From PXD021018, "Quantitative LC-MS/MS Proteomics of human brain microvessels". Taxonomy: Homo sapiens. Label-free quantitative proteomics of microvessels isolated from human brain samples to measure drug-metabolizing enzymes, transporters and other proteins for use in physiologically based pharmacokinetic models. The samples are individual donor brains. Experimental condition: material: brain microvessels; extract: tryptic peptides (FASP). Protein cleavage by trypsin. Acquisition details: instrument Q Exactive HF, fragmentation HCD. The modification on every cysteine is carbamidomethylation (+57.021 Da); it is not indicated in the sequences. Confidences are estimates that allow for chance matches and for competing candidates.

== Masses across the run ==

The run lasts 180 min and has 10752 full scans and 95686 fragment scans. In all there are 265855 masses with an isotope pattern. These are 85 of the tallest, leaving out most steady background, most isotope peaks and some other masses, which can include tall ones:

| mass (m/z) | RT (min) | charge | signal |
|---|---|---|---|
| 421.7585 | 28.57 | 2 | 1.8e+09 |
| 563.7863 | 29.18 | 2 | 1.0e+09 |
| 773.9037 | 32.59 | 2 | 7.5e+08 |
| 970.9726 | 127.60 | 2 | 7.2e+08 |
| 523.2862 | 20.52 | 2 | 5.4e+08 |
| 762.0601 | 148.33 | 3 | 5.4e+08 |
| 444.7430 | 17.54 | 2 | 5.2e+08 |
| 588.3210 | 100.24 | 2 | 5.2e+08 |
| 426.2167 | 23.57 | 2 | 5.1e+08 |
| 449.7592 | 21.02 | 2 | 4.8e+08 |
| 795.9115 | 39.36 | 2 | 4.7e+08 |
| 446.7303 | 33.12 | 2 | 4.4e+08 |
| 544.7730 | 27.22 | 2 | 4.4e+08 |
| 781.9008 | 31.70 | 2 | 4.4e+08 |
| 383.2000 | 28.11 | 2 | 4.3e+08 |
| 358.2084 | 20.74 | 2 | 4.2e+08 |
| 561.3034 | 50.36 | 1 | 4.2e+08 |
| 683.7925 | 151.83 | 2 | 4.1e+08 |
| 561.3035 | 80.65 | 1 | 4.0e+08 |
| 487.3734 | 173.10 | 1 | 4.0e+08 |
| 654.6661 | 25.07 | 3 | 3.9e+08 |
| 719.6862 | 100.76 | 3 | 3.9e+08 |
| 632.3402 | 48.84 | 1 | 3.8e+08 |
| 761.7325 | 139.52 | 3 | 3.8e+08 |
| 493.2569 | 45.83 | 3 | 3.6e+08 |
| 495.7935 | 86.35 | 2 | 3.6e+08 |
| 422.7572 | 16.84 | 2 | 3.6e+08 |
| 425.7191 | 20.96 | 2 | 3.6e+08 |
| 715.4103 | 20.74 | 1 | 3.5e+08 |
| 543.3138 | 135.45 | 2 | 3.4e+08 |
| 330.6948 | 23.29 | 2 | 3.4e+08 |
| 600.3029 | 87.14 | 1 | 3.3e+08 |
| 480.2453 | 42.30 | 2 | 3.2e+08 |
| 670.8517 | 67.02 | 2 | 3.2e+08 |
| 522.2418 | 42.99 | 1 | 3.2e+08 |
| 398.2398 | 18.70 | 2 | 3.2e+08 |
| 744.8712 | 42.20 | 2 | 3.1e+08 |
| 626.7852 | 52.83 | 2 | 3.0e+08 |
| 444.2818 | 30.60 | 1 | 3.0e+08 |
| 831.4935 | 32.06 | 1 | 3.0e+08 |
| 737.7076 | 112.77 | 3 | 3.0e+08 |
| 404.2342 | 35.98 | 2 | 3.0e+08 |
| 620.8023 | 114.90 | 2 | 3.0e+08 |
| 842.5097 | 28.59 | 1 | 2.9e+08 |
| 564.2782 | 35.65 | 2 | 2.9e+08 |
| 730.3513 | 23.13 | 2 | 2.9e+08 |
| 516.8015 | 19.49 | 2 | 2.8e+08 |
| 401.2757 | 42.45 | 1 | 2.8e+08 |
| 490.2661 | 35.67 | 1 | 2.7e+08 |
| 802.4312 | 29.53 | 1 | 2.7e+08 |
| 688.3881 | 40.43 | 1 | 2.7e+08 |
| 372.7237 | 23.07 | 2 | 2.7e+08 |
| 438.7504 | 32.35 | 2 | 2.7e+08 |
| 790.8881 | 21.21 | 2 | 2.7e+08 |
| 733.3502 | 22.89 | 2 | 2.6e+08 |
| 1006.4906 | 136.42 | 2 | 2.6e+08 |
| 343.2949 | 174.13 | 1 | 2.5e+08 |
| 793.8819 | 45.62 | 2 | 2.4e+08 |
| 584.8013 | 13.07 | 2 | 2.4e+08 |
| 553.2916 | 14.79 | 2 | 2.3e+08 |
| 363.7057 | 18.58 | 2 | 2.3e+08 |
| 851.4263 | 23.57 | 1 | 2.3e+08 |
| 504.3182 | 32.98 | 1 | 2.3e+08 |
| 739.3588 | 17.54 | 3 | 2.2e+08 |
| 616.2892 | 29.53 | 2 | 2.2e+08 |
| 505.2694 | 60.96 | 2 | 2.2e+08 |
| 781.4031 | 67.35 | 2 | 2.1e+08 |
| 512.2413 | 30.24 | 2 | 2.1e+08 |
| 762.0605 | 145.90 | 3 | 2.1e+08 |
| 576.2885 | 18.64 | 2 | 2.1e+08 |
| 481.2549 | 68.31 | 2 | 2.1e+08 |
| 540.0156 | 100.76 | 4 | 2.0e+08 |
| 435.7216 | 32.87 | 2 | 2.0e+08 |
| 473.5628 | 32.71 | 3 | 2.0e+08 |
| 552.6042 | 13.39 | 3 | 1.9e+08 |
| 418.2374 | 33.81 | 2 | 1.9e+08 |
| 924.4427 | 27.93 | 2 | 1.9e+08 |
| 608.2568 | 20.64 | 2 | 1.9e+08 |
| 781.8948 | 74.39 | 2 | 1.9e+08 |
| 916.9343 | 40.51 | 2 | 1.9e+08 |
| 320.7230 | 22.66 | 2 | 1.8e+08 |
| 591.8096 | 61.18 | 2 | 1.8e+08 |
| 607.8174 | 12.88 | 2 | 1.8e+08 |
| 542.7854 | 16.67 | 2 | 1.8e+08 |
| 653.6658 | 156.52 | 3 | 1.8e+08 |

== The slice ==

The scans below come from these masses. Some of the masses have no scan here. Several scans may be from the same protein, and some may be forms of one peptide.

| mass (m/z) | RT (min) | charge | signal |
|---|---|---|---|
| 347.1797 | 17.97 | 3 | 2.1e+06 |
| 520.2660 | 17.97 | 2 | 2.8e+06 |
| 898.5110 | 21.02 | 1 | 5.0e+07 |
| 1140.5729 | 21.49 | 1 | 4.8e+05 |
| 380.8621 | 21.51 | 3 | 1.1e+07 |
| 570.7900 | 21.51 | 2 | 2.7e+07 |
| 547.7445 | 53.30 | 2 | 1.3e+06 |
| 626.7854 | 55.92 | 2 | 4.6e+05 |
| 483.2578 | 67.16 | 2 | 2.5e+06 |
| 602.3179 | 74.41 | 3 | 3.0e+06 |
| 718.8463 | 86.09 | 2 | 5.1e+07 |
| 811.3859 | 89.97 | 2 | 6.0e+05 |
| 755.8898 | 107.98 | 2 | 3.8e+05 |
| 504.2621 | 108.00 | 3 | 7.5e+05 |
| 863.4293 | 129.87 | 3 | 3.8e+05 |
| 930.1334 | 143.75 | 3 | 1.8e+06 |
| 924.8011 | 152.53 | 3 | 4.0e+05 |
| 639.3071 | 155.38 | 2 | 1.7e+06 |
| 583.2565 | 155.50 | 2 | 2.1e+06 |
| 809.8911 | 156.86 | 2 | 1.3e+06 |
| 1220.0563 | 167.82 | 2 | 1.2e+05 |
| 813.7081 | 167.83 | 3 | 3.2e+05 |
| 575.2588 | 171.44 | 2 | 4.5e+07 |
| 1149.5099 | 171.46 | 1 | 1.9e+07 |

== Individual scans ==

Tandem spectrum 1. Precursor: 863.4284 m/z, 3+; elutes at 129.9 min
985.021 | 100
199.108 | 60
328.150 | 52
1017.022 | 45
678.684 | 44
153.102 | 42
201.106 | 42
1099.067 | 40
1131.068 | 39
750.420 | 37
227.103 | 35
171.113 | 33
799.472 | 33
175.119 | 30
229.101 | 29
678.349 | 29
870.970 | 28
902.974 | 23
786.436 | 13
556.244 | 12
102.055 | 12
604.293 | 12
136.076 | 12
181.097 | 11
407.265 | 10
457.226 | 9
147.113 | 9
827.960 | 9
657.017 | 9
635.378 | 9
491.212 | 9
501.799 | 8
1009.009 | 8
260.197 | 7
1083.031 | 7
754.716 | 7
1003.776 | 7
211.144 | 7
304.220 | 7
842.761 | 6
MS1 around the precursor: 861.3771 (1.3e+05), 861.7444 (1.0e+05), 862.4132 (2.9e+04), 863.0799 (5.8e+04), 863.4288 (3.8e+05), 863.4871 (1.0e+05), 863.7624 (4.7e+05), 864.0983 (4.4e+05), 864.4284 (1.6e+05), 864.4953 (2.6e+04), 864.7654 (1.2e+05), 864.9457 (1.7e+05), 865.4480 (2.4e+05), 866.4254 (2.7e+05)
Fragment assignments: 175.119 [y1]; 501.799 [y8^2+]; 750.420 [y13^2+]; 902.974 [y16^2+]; 1017.022 [y18^2+]; 1131.068 [y20^2+]; 199.108 [b2]; 328.150 [b3]; 556.244 [b5]; 870.970 [y16-CH4SO^2+]; 985.021 [y18-CH4SO^2+]; 1099.067 [y20-CH4SO^2+]; 181.097 [b2-H2O]; 171.113 [a2]; 102.055 [imm E]
Proposed peptides:
1. TPEPMPMSM(+15.99)APITGENIRPFISR 0.85
Protein: Collagen alpha-1(IV) chain (COL4A1, P02462)

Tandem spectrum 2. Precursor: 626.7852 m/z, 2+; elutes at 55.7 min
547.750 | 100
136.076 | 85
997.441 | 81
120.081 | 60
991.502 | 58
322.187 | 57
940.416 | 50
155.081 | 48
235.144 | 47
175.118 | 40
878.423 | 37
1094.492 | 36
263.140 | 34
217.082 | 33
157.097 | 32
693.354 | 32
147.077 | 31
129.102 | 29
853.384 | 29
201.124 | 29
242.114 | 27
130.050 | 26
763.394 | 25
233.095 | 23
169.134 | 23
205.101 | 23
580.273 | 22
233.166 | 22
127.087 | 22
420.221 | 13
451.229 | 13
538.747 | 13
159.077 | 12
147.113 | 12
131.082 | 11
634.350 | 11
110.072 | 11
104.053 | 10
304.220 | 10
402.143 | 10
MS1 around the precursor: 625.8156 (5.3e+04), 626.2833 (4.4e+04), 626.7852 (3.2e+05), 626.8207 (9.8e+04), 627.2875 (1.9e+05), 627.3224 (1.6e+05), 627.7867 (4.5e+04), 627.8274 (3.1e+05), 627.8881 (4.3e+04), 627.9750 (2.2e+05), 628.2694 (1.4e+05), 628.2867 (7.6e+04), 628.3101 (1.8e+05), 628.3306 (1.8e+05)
Fragment assignments: 175.118 [y1]; 322.187 [y2]; 451.229 [y3]; 580.273 [y4]; 693.354 [y5]; 853.384 [y6]; 940.416 [y7]; 997.441 [y8]; 1094.492 [y9]; 547.750 [y9^2+]; 159.077 [b2]; 538.747 [y9-H2O^2+]; 131.082 [a2]; 127.087 [int. PG-CO]; 155.081 [int. PG]; 242.114 [int. SPG]; 402.143 [int. PGSC]; 120.081 [imm F]
Proposed peptides:
1. ASPGSCLEEFR 0.99
Protein: Collagen alpha-1(IV) chain (COL4A1, P02462) (or a close relative)

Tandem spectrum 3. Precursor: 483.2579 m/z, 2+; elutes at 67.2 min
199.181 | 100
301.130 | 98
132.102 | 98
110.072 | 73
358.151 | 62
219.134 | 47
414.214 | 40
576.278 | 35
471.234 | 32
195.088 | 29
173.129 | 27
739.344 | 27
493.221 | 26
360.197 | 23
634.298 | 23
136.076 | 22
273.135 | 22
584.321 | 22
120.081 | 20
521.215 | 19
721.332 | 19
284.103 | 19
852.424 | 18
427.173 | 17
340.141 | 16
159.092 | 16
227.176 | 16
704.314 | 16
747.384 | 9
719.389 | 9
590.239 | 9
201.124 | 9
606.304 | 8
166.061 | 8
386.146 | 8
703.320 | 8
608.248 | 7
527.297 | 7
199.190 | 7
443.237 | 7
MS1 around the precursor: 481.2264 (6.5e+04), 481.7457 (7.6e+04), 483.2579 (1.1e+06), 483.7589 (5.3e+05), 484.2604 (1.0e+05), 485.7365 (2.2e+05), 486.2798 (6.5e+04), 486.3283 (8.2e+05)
Fragment assignments: 132.102 [y1]; 219.134 [y2]; 576.278 [y5]; 739.344 [y6]; 852.424 [y7]; 227.176 [b2]; 527.297 [b4]; 584.321 [b5]; 747.384 [b6]; 201.124 [y2-H2O]; 721.332 [y6-H2O]; 199.181 [a2]; 719.389 [a6]; 195.088 [int. HG]; 273.135 [int. YH-CO]; 301.130 [int. YH]; 358.151 [int. YHG]; 414.214 [int. LYH]; 471.234 [int. LYHG]; 521.215 [int. YHGY]; 110.072 [imm H]; 136.076 [imm Y]
Proposed peptides:
1. ILYHGYSL 0.99
Protein: Collagen alpha-1(IV) chain (COL4A1, P02462)

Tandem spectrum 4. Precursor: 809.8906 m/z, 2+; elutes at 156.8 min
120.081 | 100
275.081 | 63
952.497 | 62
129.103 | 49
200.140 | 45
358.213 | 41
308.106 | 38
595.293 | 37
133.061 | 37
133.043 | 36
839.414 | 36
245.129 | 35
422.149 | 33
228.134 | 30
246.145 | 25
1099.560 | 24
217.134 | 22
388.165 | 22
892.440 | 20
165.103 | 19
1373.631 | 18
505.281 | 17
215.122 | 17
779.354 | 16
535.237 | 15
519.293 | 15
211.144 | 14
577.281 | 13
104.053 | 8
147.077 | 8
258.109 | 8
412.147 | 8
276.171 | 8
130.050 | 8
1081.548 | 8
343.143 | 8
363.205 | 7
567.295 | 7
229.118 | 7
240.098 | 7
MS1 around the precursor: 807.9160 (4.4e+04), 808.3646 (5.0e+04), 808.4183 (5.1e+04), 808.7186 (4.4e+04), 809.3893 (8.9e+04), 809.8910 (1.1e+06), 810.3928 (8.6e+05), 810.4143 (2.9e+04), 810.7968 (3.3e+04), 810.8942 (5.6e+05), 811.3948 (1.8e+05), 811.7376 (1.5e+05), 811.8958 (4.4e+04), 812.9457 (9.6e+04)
Fragment assignments: 133.061 [y1]; 246.145 [y2]; 276.171 [b2]; 363.205 [b3]; 595.293 [b5]; 839.414 [b7]; 952.497 [b8]; 1099.560 [b9]; 1373.631 [b11]; 228.134 [y2-H2O]; 229.118 [y2-NH3]; 577.281 [b5-H2O]; 1081.548 [b9-H2O]; 567.295 [a5]; 358.213 [int. PFL]; 388.165 [int. CNI]; 422.149 [int. FCN]; 505.281 [int. PFLF]; 535.237 [int. LFCN]; 779.354 [int. PFLFCN]; 104.053 [imm M]; 120.081 [imm F]; 133.043 [imm C(cam)]
Proposed peptides:
1. KFSTMPFLFCNIN 0.99
Protein: Collagen alpha-1(IV) chain (COL4A1, P02462)

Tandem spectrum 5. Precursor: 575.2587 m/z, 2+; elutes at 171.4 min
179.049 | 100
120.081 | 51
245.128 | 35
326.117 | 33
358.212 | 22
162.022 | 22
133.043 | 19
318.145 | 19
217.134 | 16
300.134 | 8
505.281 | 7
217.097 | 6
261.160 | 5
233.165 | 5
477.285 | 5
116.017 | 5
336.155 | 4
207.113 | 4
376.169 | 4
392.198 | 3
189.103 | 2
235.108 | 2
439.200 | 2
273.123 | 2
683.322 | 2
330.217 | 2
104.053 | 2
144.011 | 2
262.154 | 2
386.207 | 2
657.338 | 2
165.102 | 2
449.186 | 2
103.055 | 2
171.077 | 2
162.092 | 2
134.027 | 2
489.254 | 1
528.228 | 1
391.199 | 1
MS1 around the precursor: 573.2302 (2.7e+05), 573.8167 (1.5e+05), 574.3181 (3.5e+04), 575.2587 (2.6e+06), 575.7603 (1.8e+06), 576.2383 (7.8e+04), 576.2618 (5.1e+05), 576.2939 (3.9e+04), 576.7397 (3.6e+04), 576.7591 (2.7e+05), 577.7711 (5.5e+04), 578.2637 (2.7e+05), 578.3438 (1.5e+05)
Fragment assignments: 179.049 [y1]; 326.117 [y2]; 439.200 [y3]; 683.322 [y5]; 235.108 [b2]; 336.155 [b3]; 217.097 [b2-H2O]; 318.145 [b3-H2O]; 449.186 [b4-H2O]; 207.113 [a2]; 217.134 [int. PF-CO]; 233.165 [int. FL-CO]; 245.128 [int. PF]; 261.160 [int. FL]; 358.212 [int. PFL]; 376.169 [int. MPF]; 489.254 [int. MPFL]; 505.281 [int. PFLF]; 104.053 [imm M]; 120.081 [imm F]; 133.043 [imm C(cam)]
Proposed peptides:
1. FSTMPFLFC 0.99
Protein: Collagen alpha-1(IV) chain (COL4A1, P02462)

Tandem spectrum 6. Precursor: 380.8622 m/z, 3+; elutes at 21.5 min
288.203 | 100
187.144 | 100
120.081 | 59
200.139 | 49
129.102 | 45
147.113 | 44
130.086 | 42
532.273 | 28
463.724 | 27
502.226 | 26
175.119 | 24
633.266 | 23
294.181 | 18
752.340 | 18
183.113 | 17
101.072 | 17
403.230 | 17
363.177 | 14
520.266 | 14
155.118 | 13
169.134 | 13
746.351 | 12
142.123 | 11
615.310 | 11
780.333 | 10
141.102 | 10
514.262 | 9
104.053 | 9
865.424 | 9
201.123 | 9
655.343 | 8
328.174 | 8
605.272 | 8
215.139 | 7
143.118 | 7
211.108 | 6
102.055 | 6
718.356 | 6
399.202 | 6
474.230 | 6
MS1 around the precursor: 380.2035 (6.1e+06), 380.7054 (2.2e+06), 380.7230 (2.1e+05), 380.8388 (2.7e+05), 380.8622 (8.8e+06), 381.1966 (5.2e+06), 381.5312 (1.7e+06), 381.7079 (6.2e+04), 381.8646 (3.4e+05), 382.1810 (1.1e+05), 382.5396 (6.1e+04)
Fragment assignments: 147.113 [y1]; 294.181 [y2]; 399.202 [y6^2+]; 463.724 [y7^2+]; 520.266 [y8^2+]; 215.139 [b2]; 129.102 [y1-H2O]; 130.086 [y1-NH3]; 187.144 [a2]; 502.226 [int. ERSE]; 102.055 [imm E]; 104.053 [imm M]; 120.081 [imm F]
Proposed peptides:
1. TIERSEMFK 0.99
Protein: Collagen alpha-1(IV) chain (COL4A1, P02462)

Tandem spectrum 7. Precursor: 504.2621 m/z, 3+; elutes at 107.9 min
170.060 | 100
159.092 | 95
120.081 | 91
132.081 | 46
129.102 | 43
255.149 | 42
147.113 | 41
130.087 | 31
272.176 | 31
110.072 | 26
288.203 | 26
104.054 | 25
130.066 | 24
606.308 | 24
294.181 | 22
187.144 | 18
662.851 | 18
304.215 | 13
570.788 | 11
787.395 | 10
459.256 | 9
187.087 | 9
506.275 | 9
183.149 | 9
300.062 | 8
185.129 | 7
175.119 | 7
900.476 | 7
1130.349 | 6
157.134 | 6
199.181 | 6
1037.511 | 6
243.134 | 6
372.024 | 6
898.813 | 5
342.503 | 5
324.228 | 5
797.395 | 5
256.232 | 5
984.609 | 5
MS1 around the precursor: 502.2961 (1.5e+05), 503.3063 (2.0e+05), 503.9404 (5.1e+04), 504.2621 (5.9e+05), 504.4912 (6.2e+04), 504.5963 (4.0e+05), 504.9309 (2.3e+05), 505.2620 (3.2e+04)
Fragment assignments: 147.113 [y1]; 294.181 [y2]; 797.395 [y6]; 570.788 [y9^2+]; 606.308 [y10^2+]; 662.851 [y11^2+]; 129.102 [y1-H2O]; 130.087 [y1-NH3]; 272.176 [a2]; 157.134 [int. LA-CO]; 185.129 [int. LA]; 243.134 [int. IE]; 104.054 [imm M]; 120.081 [imm F]; 159.092 [imm W]
Proposed peptides:
1. WLATIERSEMFK 0.99
Protein: Collagen alpha-1(IV) chain (COL4A1, P02462)

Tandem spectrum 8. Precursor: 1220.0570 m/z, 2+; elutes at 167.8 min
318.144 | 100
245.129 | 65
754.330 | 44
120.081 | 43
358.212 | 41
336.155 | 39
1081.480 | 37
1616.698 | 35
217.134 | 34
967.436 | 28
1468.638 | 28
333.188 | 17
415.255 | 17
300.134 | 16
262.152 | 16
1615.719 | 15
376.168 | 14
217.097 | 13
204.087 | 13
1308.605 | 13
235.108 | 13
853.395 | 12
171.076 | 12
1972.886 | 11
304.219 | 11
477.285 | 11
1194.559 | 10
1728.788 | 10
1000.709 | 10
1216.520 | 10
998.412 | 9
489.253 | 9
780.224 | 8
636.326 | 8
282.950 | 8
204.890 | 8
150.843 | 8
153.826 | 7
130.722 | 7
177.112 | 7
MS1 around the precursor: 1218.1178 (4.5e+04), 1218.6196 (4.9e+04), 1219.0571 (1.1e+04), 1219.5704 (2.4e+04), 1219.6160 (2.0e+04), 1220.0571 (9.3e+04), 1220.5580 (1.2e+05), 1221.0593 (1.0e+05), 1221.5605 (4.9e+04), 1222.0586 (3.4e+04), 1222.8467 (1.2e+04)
Against scan 5, this peptide measures about 1289.60 Da heavier. Recurring here: scan 5's b2 and b3. Moved by the same mass: that scan's y1 to 1468.638 (y12 here), y2 to 1615.719 (y13 here), y3 to 1728.788 (y14 here), y5 to 1972.886 (y16 here).
Fragment assignments: 262.152 [y2]; 333.188 [y3]; 754.330 [y6]; 853.395 [y7]; 967.436 [y8]; 1081.480 [y9]; 1194.559 [y10]; 1308.605 [y11]; 1468.638 [y12]; 1615.719 [y13]; 1728.788 [y14]; 1972.886 [y16]; 235.108 [b2]; 336.155 [b3]; 217.097 [b2-H2O]; 318.144 [b3-H2O]; 217.134 [int. PF-CO]; 245.129 [int. PF]; 358.212 [int. PFL]; 376.168 [int. MPF]; 489.253 [int. MPFL]; 120.081 [imm F]
Proposed peptides:
1. FSTMPFLFCNINNVCNFASR 0.99
Protein: Collagen alpha-1(IV) chain (COL4A1, P02462)

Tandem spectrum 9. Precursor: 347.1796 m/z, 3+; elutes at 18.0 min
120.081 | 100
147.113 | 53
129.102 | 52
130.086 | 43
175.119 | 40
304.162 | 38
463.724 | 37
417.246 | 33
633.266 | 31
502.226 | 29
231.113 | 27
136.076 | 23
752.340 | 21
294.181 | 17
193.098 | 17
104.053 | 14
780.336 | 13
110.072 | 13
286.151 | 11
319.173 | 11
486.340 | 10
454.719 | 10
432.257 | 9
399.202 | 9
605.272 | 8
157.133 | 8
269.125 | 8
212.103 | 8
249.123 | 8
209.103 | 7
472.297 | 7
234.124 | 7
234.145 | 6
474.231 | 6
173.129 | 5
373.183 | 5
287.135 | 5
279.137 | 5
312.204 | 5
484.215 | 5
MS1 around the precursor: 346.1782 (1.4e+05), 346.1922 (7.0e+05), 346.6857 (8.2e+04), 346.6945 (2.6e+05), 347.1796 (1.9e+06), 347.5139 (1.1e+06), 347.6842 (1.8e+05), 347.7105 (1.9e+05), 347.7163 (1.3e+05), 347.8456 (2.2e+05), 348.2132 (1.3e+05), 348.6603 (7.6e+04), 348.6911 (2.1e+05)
Compared with scan 6, the neutral mass is about 101.05 Da lighter. Shared peaks include that scan's y1, y2, y6^2+ and y7^2+.
Fragment assignments: 147.113 [y1]; 294.181 [y2]; 399.202 [y6^2+]; 463.724 [y7^2+]; 129.102 [y1-H2O]; 130.086 [y1-NH3]; 269.125 [y4-NH3^2+]; 454.719 [y7-H2O^2+]; 373.183 [int. ERS]; 502.226 [int. ERSE]; 104.053 [imm M]; 120.081 [imm F]
Proposed peptides:
1. IERSEMFK 0.98
Protein: Collagen alpha-1(IV) chain (COL4A1, P02462)

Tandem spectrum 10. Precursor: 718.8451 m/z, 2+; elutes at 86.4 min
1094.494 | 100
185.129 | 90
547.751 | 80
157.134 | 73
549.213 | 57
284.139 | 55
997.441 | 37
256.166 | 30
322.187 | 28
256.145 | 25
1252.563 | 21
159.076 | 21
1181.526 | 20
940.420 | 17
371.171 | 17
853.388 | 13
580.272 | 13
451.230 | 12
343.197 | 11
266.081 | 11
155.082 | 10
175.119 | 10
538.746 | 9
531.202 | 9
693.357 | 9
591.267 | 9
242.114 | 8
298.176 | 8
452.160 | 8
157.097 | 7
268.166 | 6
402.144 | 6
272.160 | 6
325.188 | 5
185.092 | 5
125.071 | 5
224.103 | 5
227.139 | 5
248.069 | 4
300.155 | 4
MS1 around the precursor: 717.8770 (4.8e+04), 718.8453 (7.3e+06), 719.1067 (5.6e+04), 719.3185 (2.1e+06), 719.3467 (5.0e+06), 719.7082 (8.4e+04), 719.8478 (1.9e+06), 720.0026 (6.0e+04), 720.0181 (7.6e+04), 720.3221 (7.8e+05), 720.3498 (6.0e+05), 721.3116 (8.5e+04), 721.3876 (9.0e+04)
Relative to scan 2, the neutral mass is about 184.12 Da heavier. Recurring here: scan 2's y3, y4, y5, y6, y7, y8, y9 and y9^2+. Shifted by that mass: scan 2's b2 to 343.197 (b4 here).
Fragment assignments: 175.119 [y1]; 322.187 [y2]; 451.230 [y3]; 580.272 [y4]; 693.357 [y5]; 853.388 [y6]; 940.420 [y7]; 997.441 [y8]; 1094.494 [y9]; 547.751 [y9^2+]; 1181.526 [y10]; 591.267 [y10^2+]; 1252.563 [y11]; 185.129 [b2]; 256.166 [b3]; 343.197 [b4]; 538.746 [y9-H2O^2+]; 325.188 [b4-H2O]; 157.134 [a2]; 155.082 [int. PG]; 157.097 [int. SP-CO]; 159.076 [int. AS]; 185.092 [int. SP]; 224.103 [int. SPG-H2O]; 242.114 [int. SPG]; 248.069 [int. SC]; 272.160 [int. LAS]; 402.144 [int. PGSC]
Proposed peptides:
1. ALASPGSCLEEFR 0.99
Protein: Collagen alpha-1(IV) chain (COL4A1, P02462) (or a close relative)

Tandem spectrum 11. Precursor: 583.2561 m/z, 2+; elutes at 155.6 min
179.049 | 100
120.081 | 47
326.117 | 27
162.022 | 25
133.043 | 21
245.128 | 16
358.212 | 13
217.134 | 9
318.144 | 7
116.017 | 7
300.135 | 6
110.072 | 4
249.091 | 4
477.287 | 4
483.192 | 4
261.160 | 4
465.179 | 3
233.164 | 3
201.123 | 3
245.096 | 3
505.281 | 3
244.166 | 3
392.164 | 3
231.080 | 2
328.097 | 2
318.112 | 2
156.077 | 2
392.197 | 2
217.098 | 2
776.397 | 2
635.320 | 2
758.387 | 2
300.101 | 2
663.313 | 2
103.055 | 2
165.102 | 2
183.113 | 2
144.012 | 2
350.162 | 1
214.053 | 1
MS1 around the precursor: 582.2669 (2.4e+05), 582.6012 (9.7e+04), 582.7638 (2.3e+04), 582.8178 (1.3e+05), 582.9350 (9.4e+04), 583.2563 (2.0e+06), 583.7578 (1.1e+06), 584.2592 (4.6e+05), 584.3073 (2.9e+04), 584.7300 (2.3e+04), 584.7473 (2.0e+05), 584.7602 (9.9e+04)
Fragment assignments: 179.049 [y1]; 326.117 [y2]; 483.192 [b4]; 217.098 [b2-H2O]; 318.144 [b3-H2O]; 465.179 [b4-H2O]; 663.313 [b6-CH4SO]; 776.397 [b7-CH4SO]; 217.134 [int. PF-CO]; 231.080 [int. TM(+15.99)-H2O]; 233.164 [int. FL-CO]; 245.096 [int. M(+15.99)P]; 245.128 [int. PF]; 249.091 [int. TM(+15.99)]; 261.160 [int. FL]; 358.212 [int. PFL]; 392.164 [int. M(+15.99)PF]; 505.281 [int. PFLF]; 120.081 [imm F]; 133.043 [imm C(cam)]
Proposed peptides:
1. FSTM(+15.99)PFLFC 0.60
Protein: Collagen alpha-1(IV) chain (COL4A1, P02462), if the peptide is right

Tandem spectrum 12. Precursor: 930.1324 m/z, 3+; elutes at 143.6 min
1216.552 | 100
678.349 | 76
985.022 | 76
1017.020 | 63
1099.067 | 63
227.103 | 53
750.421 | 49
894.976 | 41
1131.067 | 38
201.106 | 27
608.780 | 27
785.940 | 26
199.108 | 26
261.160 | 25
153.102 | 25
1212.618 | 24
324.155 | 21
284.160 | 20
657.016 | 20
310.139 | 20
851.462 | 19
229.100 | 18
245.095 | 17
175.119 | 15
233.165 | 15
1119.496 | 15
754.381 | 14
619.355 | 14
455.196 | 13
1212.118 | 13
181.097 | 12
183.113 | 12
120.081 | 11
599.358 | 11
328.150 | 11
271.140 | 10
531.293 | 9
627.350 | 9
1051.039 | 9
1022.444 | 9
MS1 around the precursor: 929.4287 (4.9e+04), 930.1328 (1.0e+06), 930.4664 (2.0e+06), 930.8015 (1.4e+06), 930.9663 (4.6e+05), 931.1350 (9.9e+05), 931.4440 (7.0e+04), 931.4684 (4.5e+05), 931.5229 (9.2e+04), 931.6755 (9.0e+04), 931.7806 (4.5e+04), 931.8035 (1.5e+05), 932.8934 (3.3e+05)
Fragment assignments: 175.119 [y1]; 619.355 [y5]; 750.421 [y13^2+]; 785.940 [y14^2+]; 851.462 [y15^2+]; 894.976 [y16^2+]; 1017.020 [y18^2+]; 1131.067 [y20^2+]; 183.113 [b2-H2O]; 284.160 [b3-H2O]; 310.139 [int. TPE-H2O]; 324.155 [int. PEP]; 328.150 [int. TPE]; 455.196 [int. PEPM]; 120.081 [imm F]
Proposed peptides:
1. LSTPEPMP(+15.99)MSMAPITGENIRPFISR 0.45
2. LSTPEPMPM(+15.99)SMAPITGENIRPFISR 0.40
Localization is not certain.
Protein: Collagen alpha-1(IV) chain (COL4A1, P02462)

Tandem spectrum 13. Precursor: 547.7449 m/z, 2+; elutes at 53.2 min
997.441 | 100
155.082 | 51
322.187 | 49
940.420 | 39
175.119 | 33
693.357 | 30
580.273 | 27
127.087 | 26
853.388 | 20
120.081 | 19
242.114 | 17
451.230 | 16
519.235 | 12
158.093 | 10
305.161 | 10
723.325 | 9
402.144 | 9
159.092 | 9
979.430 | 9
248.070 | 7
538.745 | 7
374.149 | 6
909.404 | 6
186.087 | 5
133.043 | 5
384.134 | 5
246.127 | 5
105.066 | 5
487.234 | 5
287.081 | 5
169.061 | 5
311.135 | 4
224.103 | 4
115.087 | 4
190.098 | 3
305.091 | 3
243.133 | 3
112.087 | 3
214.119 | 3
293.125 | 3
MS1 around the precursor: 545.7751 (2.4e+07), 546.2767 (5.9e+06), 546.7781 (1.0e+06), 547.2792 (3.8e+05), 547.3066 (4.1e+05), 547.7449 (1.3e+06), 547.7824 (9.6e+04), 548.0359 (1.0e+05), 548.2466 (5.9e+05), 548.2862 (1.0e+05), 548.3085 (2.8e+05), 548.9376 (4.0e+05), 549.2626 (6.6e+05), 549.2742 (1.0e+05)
Compared with scan 2, the neutral mass is about 158.08 Da lighter. The peaks in common include scan 2's y1, y2, y3, y4, y5, y6, y7 and y8.
Fragment assignments: 175.119 [y1]; 322.187 [y2]; 451.230 [y3]; 580.273 [y4]; 693.357 [y5]; 853.388 [y6]; 940.420 [y7]; 997.441 [y8]; 155.082 [b2]; 242.114 [b3]; 402.144 [b4]; 158.093 [y1-NH3]; 305.161 [y2-NH3]; 979.430 [y8-H2O]; 224.103 [b3-H2O]; 384.134 [b4-H2O]; 127.087 [a2]; 214.119 [a3]; 374.149 [a4]; 538.745 [prec-H2O^2+]; 243.133 [int. LE]; 248.070 [int. SC]; 287.081 [int. GSC-H2O]; 305.091 [int. GSC]; 112.087 [imm R-NH3]; 120.081 [imm F]; 133.043 [imm C(cam)]
Proposed peptides:
1. PGSCLEEFR 0.90
Protein: Collagen alpha-1(IV) chain (COL4A1, P02462) (or a close relative)

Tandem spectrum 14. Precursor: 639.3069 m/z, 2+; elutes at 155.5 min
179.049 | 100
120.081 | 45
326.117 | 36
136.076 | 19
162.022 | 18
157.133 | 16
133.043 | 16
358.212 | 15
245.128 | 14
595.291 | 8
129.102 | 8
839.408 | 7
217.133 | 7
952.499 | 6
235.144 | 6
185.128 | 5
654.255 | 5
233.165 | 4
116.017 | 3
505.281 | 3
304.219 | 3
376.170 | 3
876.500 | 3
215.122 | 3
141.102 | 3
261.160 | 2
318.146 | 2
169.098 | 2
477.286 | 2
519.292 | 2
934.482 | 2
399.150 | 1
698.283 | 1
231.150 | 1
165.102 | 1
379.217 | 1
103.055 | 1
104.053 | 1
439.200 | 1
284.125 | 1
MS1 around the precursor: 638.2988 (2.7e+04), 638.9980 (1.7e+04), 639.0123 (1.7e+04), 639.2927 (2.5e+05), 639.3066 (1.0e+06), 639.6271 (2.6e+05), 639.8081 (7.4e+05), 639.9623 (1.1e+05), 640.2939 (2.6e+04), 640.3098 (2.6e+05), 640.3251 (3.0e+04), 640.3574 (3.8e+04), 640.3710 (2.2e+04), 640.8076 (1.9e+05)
Compared with scan 5, this peptide measures about 128.10 Da heavier. The peaks in common include that scan's y1, y2 and y3.
Fragment assignments: 179.049 [y1]; 326.117 [y2]; 439.200 [y3]; 595.291 [b5]; 839.408 [b7]; 952.499 [b8]; 934.482 [b8-H2O]; 217.133 [int. PF-CO]; 233.165 [int. FL-CO]; 245.128 [int. PF]; 261.160 [int. FL]; 358.212 [int. PFL]; 376.170 [int. MPF]; 505.281 [int. PFLF]; 104.053 [imm M]; 120.081 [imm F]; 133.043 [imm C(cam)]
Proposed peptides:
1. KFSTMPFLFC 0.80
Protein: Collagen alpha-1(IV) chain (COL4A1, P02462), if the peptide is right

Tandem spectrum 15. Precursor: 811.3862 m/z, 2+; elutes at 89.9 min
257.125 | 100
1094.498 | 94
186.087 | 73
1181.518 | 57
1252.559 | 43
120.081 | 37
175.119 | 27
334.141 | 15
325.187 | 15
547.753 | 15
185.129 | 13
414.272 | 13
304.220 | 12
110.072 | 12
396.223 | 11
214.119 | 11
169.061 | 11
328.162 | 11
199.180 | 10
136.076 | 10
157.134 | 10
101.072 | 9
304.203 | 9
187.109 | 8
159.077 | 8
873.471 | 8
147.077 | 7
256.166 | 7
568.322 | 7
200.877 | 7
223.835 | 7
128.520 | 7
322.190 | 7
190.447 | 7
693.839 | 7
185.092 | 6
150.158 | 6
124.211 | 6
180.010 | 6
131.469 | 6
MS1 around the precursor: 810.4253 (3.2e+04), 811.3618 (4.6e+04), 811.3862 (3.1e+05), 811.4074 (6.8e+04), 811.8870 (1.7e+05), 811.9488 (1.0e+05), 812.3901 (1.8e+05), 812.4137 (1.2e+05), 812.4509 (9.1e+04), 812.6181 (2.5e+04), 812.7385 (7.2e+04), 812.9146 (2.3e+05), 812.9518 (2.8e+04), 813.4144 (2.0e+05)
Compared with scan 10, this peptide measures about 185.08 Da heavier. Shared peaks include that scan's y1, y2, y9, y9^2+, y10 and y11.
Fragment assignments: 175.119 [y1]; 322.190 [y2]; 1094.498 [y9]; 547.753 [y9^2+]; 1181.518 [y10]; 1252.559 [y11]; 186.087 [b2]; 257.125 [b3]; 169.061 [b2-NH3]; 157.134 [int. AL-CO]; 159.077 [int. AS]; 185.092 [int. SP]; 185.129 [int. AL]; 256.166 [int. ALA]; 101.072 [imm Q]; 120.081 [imm F]
Proposed peptides:
1. GQALASPGSCLEEFR 0.99
Protein: Collagen alpha-1(IV) chain (COL4A1, P02462) (or a close relative)

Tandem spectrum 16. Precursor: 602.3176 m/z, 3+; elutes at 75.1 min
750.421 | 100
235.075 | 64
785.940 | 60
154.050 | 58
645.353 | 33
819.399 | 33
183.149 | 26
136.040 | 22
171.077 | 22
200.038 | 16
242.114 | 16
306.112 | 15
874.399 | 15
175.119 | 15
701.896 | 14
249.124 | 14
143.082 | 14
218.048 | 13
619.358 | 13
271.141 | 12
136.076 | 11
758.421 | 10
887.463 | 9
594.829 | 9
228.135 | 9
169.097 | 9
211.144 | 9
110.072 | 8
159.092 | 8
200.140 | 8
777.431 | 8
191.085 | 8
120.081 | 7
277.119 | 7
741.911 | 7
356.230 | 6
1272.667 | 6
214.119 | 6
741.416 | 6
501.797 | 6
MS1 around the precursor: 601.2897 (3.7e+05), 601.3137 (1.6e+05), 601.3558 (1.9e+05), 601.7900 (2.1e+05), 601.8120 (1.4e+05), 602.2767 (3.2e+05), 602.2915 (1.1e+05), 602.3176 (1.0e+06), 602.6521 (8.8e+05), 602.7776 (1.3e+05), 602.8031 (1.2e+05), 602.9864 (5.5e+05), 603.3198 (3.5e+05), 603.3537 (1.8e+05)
Relative to scan 1, this peptide measures about 783.33 Da lighter. Shared peaks include that scan's y1, y8^2+ and y13^2+.
Fragment assignments: 175.119 [y1]; 619.358 [y5]; 501.797 [y8^2+]; 594.829 [y10^2+]; 645.353 [y11^2+]; 701.896 [y12^2+]; 750.421 [y13^2+]; 785.940 [y14^2+]; 235.075 [b2]; 306.112 [b3]; 1272.667 [y11-NH3]; 741.416 [y13-H2O^2+]; 741.911 [y13-NH3^2+]; 777.431 [y14-NH3^2+]; 171.077 [b2-CH4SO]; 242.114 [b3-CH4SO]; 169.097 [int. AP]; 183.149 [int. PI-CO]; 200.140 [int. NI-CO]; 211.144 [int. PI]; 228.135 [int. NI]; 120.081 [imm F]
Proposed peptides:
1. SM(+15.99)APITGENIRPFISR 0.99
Protein: Collagen alpha-1(IV) chain (COL4A1, P02462)

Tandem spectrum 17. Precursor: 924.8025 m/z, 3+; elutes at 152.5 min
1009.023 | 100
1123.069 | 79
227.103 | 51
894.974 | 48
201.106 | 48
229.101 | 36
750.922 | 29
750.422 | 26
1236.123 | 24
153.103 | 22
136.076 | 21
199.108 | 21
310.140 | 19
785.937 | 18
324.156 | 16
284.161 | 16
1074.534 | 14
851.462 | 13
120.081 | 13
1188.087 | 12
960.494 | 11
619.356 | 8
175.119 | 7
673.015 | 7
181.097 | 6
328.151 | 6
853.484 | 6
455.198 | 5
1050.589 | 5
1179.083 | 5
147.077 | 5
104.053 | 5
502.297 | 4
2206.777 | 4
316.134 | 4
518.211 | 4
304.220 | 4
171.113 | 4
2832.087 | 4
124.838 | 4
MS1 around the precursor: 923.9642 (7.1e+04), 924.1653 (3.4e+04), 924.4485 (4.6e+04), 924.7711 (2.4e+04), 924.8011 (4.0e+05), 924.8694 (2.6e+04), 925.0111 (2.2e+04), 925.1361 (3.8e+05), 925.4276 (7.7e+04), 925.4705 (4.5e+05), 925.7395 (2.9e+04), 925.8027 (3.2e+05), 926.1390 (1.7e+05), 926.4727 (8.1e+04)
Relative to scan 16, the neutral mass is about 967.45 Da heavier. The peaks in common include scan 16's y1, y5, y13^2+ and y14^2+.
Fragment assignments: 175.119 [y1]; 619.356 [y5]; 750.422 [y13^2+]; 785.937 [y14^2+]; 851.462 [y15^2+]; 894.974 [y16^2+]; 960.494 [y17^2+]; 1009.023 [y18^2+]; 1074.534 [y19^2+]; 1123.069 [y20^2+]; 1236.123 [y22^2+]; 1179.083 [y21-NH3^2+]; 284.161 [b3-H2O]; 171.113 [int. TP-CO]; 181.097 [int. TP-H2O]; 199.108 [int. TP]; 201.106 [int. PM-CO]; 227.103 [int. PE]; 229.101 [int. PM]; 310.140 [int. TPE-H2O]; 316.134 [int. PMS]; 324.156 [int. PEP]; 328.151 [int. TPE]; 455.198 [int. PEPM]; 518.211 [int. PMSMA]; 104.053 [imm M]; 120.081 [imm F]; 750.922 [y13^2+ 13C]
Proposed peptides:
1. LSTPEPMPMSMAPITGENIRPFISR 0.90
Protein: Collagen alpha-1(IV) chain (COL4A1, P02462)

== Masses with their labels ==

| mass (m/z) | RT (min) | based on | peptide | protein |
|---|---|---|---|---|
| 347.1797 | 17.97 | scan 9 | IERSEMFK | COL4A1 |
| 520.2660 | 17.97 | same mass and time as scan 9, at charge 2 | IERSEMFK | COL4A1 |
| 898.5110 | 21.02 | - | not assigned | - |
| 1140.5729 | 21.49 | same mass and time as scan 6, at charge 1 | TIERSEMFK | COL4A1 |
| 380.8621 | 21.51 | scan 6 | TIERSEMFK | COL4A1 |
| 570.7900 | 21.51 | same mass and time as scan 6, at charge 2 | TIERSEMFK | COL4A1 |
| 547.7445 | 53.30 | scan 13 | PGSCLEEFR | COL4A1 (or a close relative) |
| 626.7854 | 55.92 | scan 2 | ASPGSCLEEFR | COL4A1 (or a close relative) |
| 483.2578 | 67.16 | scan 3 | ILYHGYSL | COL4A1 |
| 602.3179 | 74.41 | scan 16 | SM(+15.99)APITGENIRPFISR | COL4A1 |
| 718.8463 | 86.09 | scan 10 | ALASPGSCLEEFR | COL4A1 (or a close relative) |
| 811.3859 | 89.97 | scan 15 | GQALASPGSCLEEFR | COL4A1 (or a close relative) |
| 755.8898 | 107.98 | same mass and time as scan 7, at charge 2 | WLATIERSEMFK | COL4A1 |
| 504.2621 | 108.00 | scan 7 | WLATIERSEMFK | COL4A1 |
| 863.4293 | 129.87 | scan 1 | TPEPMPMSM(+15.99)APITGENIRPFISR | COL4A1 |
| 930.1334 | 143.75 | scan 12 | LSTPEPMP(+15.99)MSMAPITGENIRPFISR (site uncertain) | COL4A1 |
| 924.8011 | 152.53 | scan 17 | LSTPEPMPMSMAPITGENIRPFISR | COL4A1 |
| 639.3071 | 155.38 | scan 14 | KFSTMPFLFC (uncertain) | COL4A1, if the peptide is right |
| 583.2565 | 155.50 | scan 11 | FSTM(+15.99)PFLFC (uncertain) | COL4A1, if the peptide is right |
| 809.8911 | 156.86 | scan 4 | KFSTMPFLFCNIN | COL4A1 |
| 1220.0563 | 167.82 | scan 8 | FSTMPFLFCNINNVCNFASR | COL4A1 |
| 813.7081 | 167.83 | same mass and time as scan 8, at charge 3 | FSTMPFLFCNINNVCNFASR | COL4A1 |
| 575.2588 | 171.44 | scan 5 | FSTMPFLFC | COL4A1 |
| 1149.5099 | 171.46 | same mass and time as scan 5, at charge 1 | FSTMPFLFC | COL4A1 |

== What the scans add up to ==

- Scans 1, 2, 3, 4, 5, 6, 7, 8, 9, 10, 12, 13, 15, 16 and 17: 14 peptides of Collagen alpha-1(IV) chain (COL4A1, P02462). These scans cover residues 1466-1473, 1496-1516, 1523-1547, 1595-1609 and 1632-1643 of its 1669 residues. 4 of the peptides could also come from a close relative. Scans 11 and 14 may belong here too.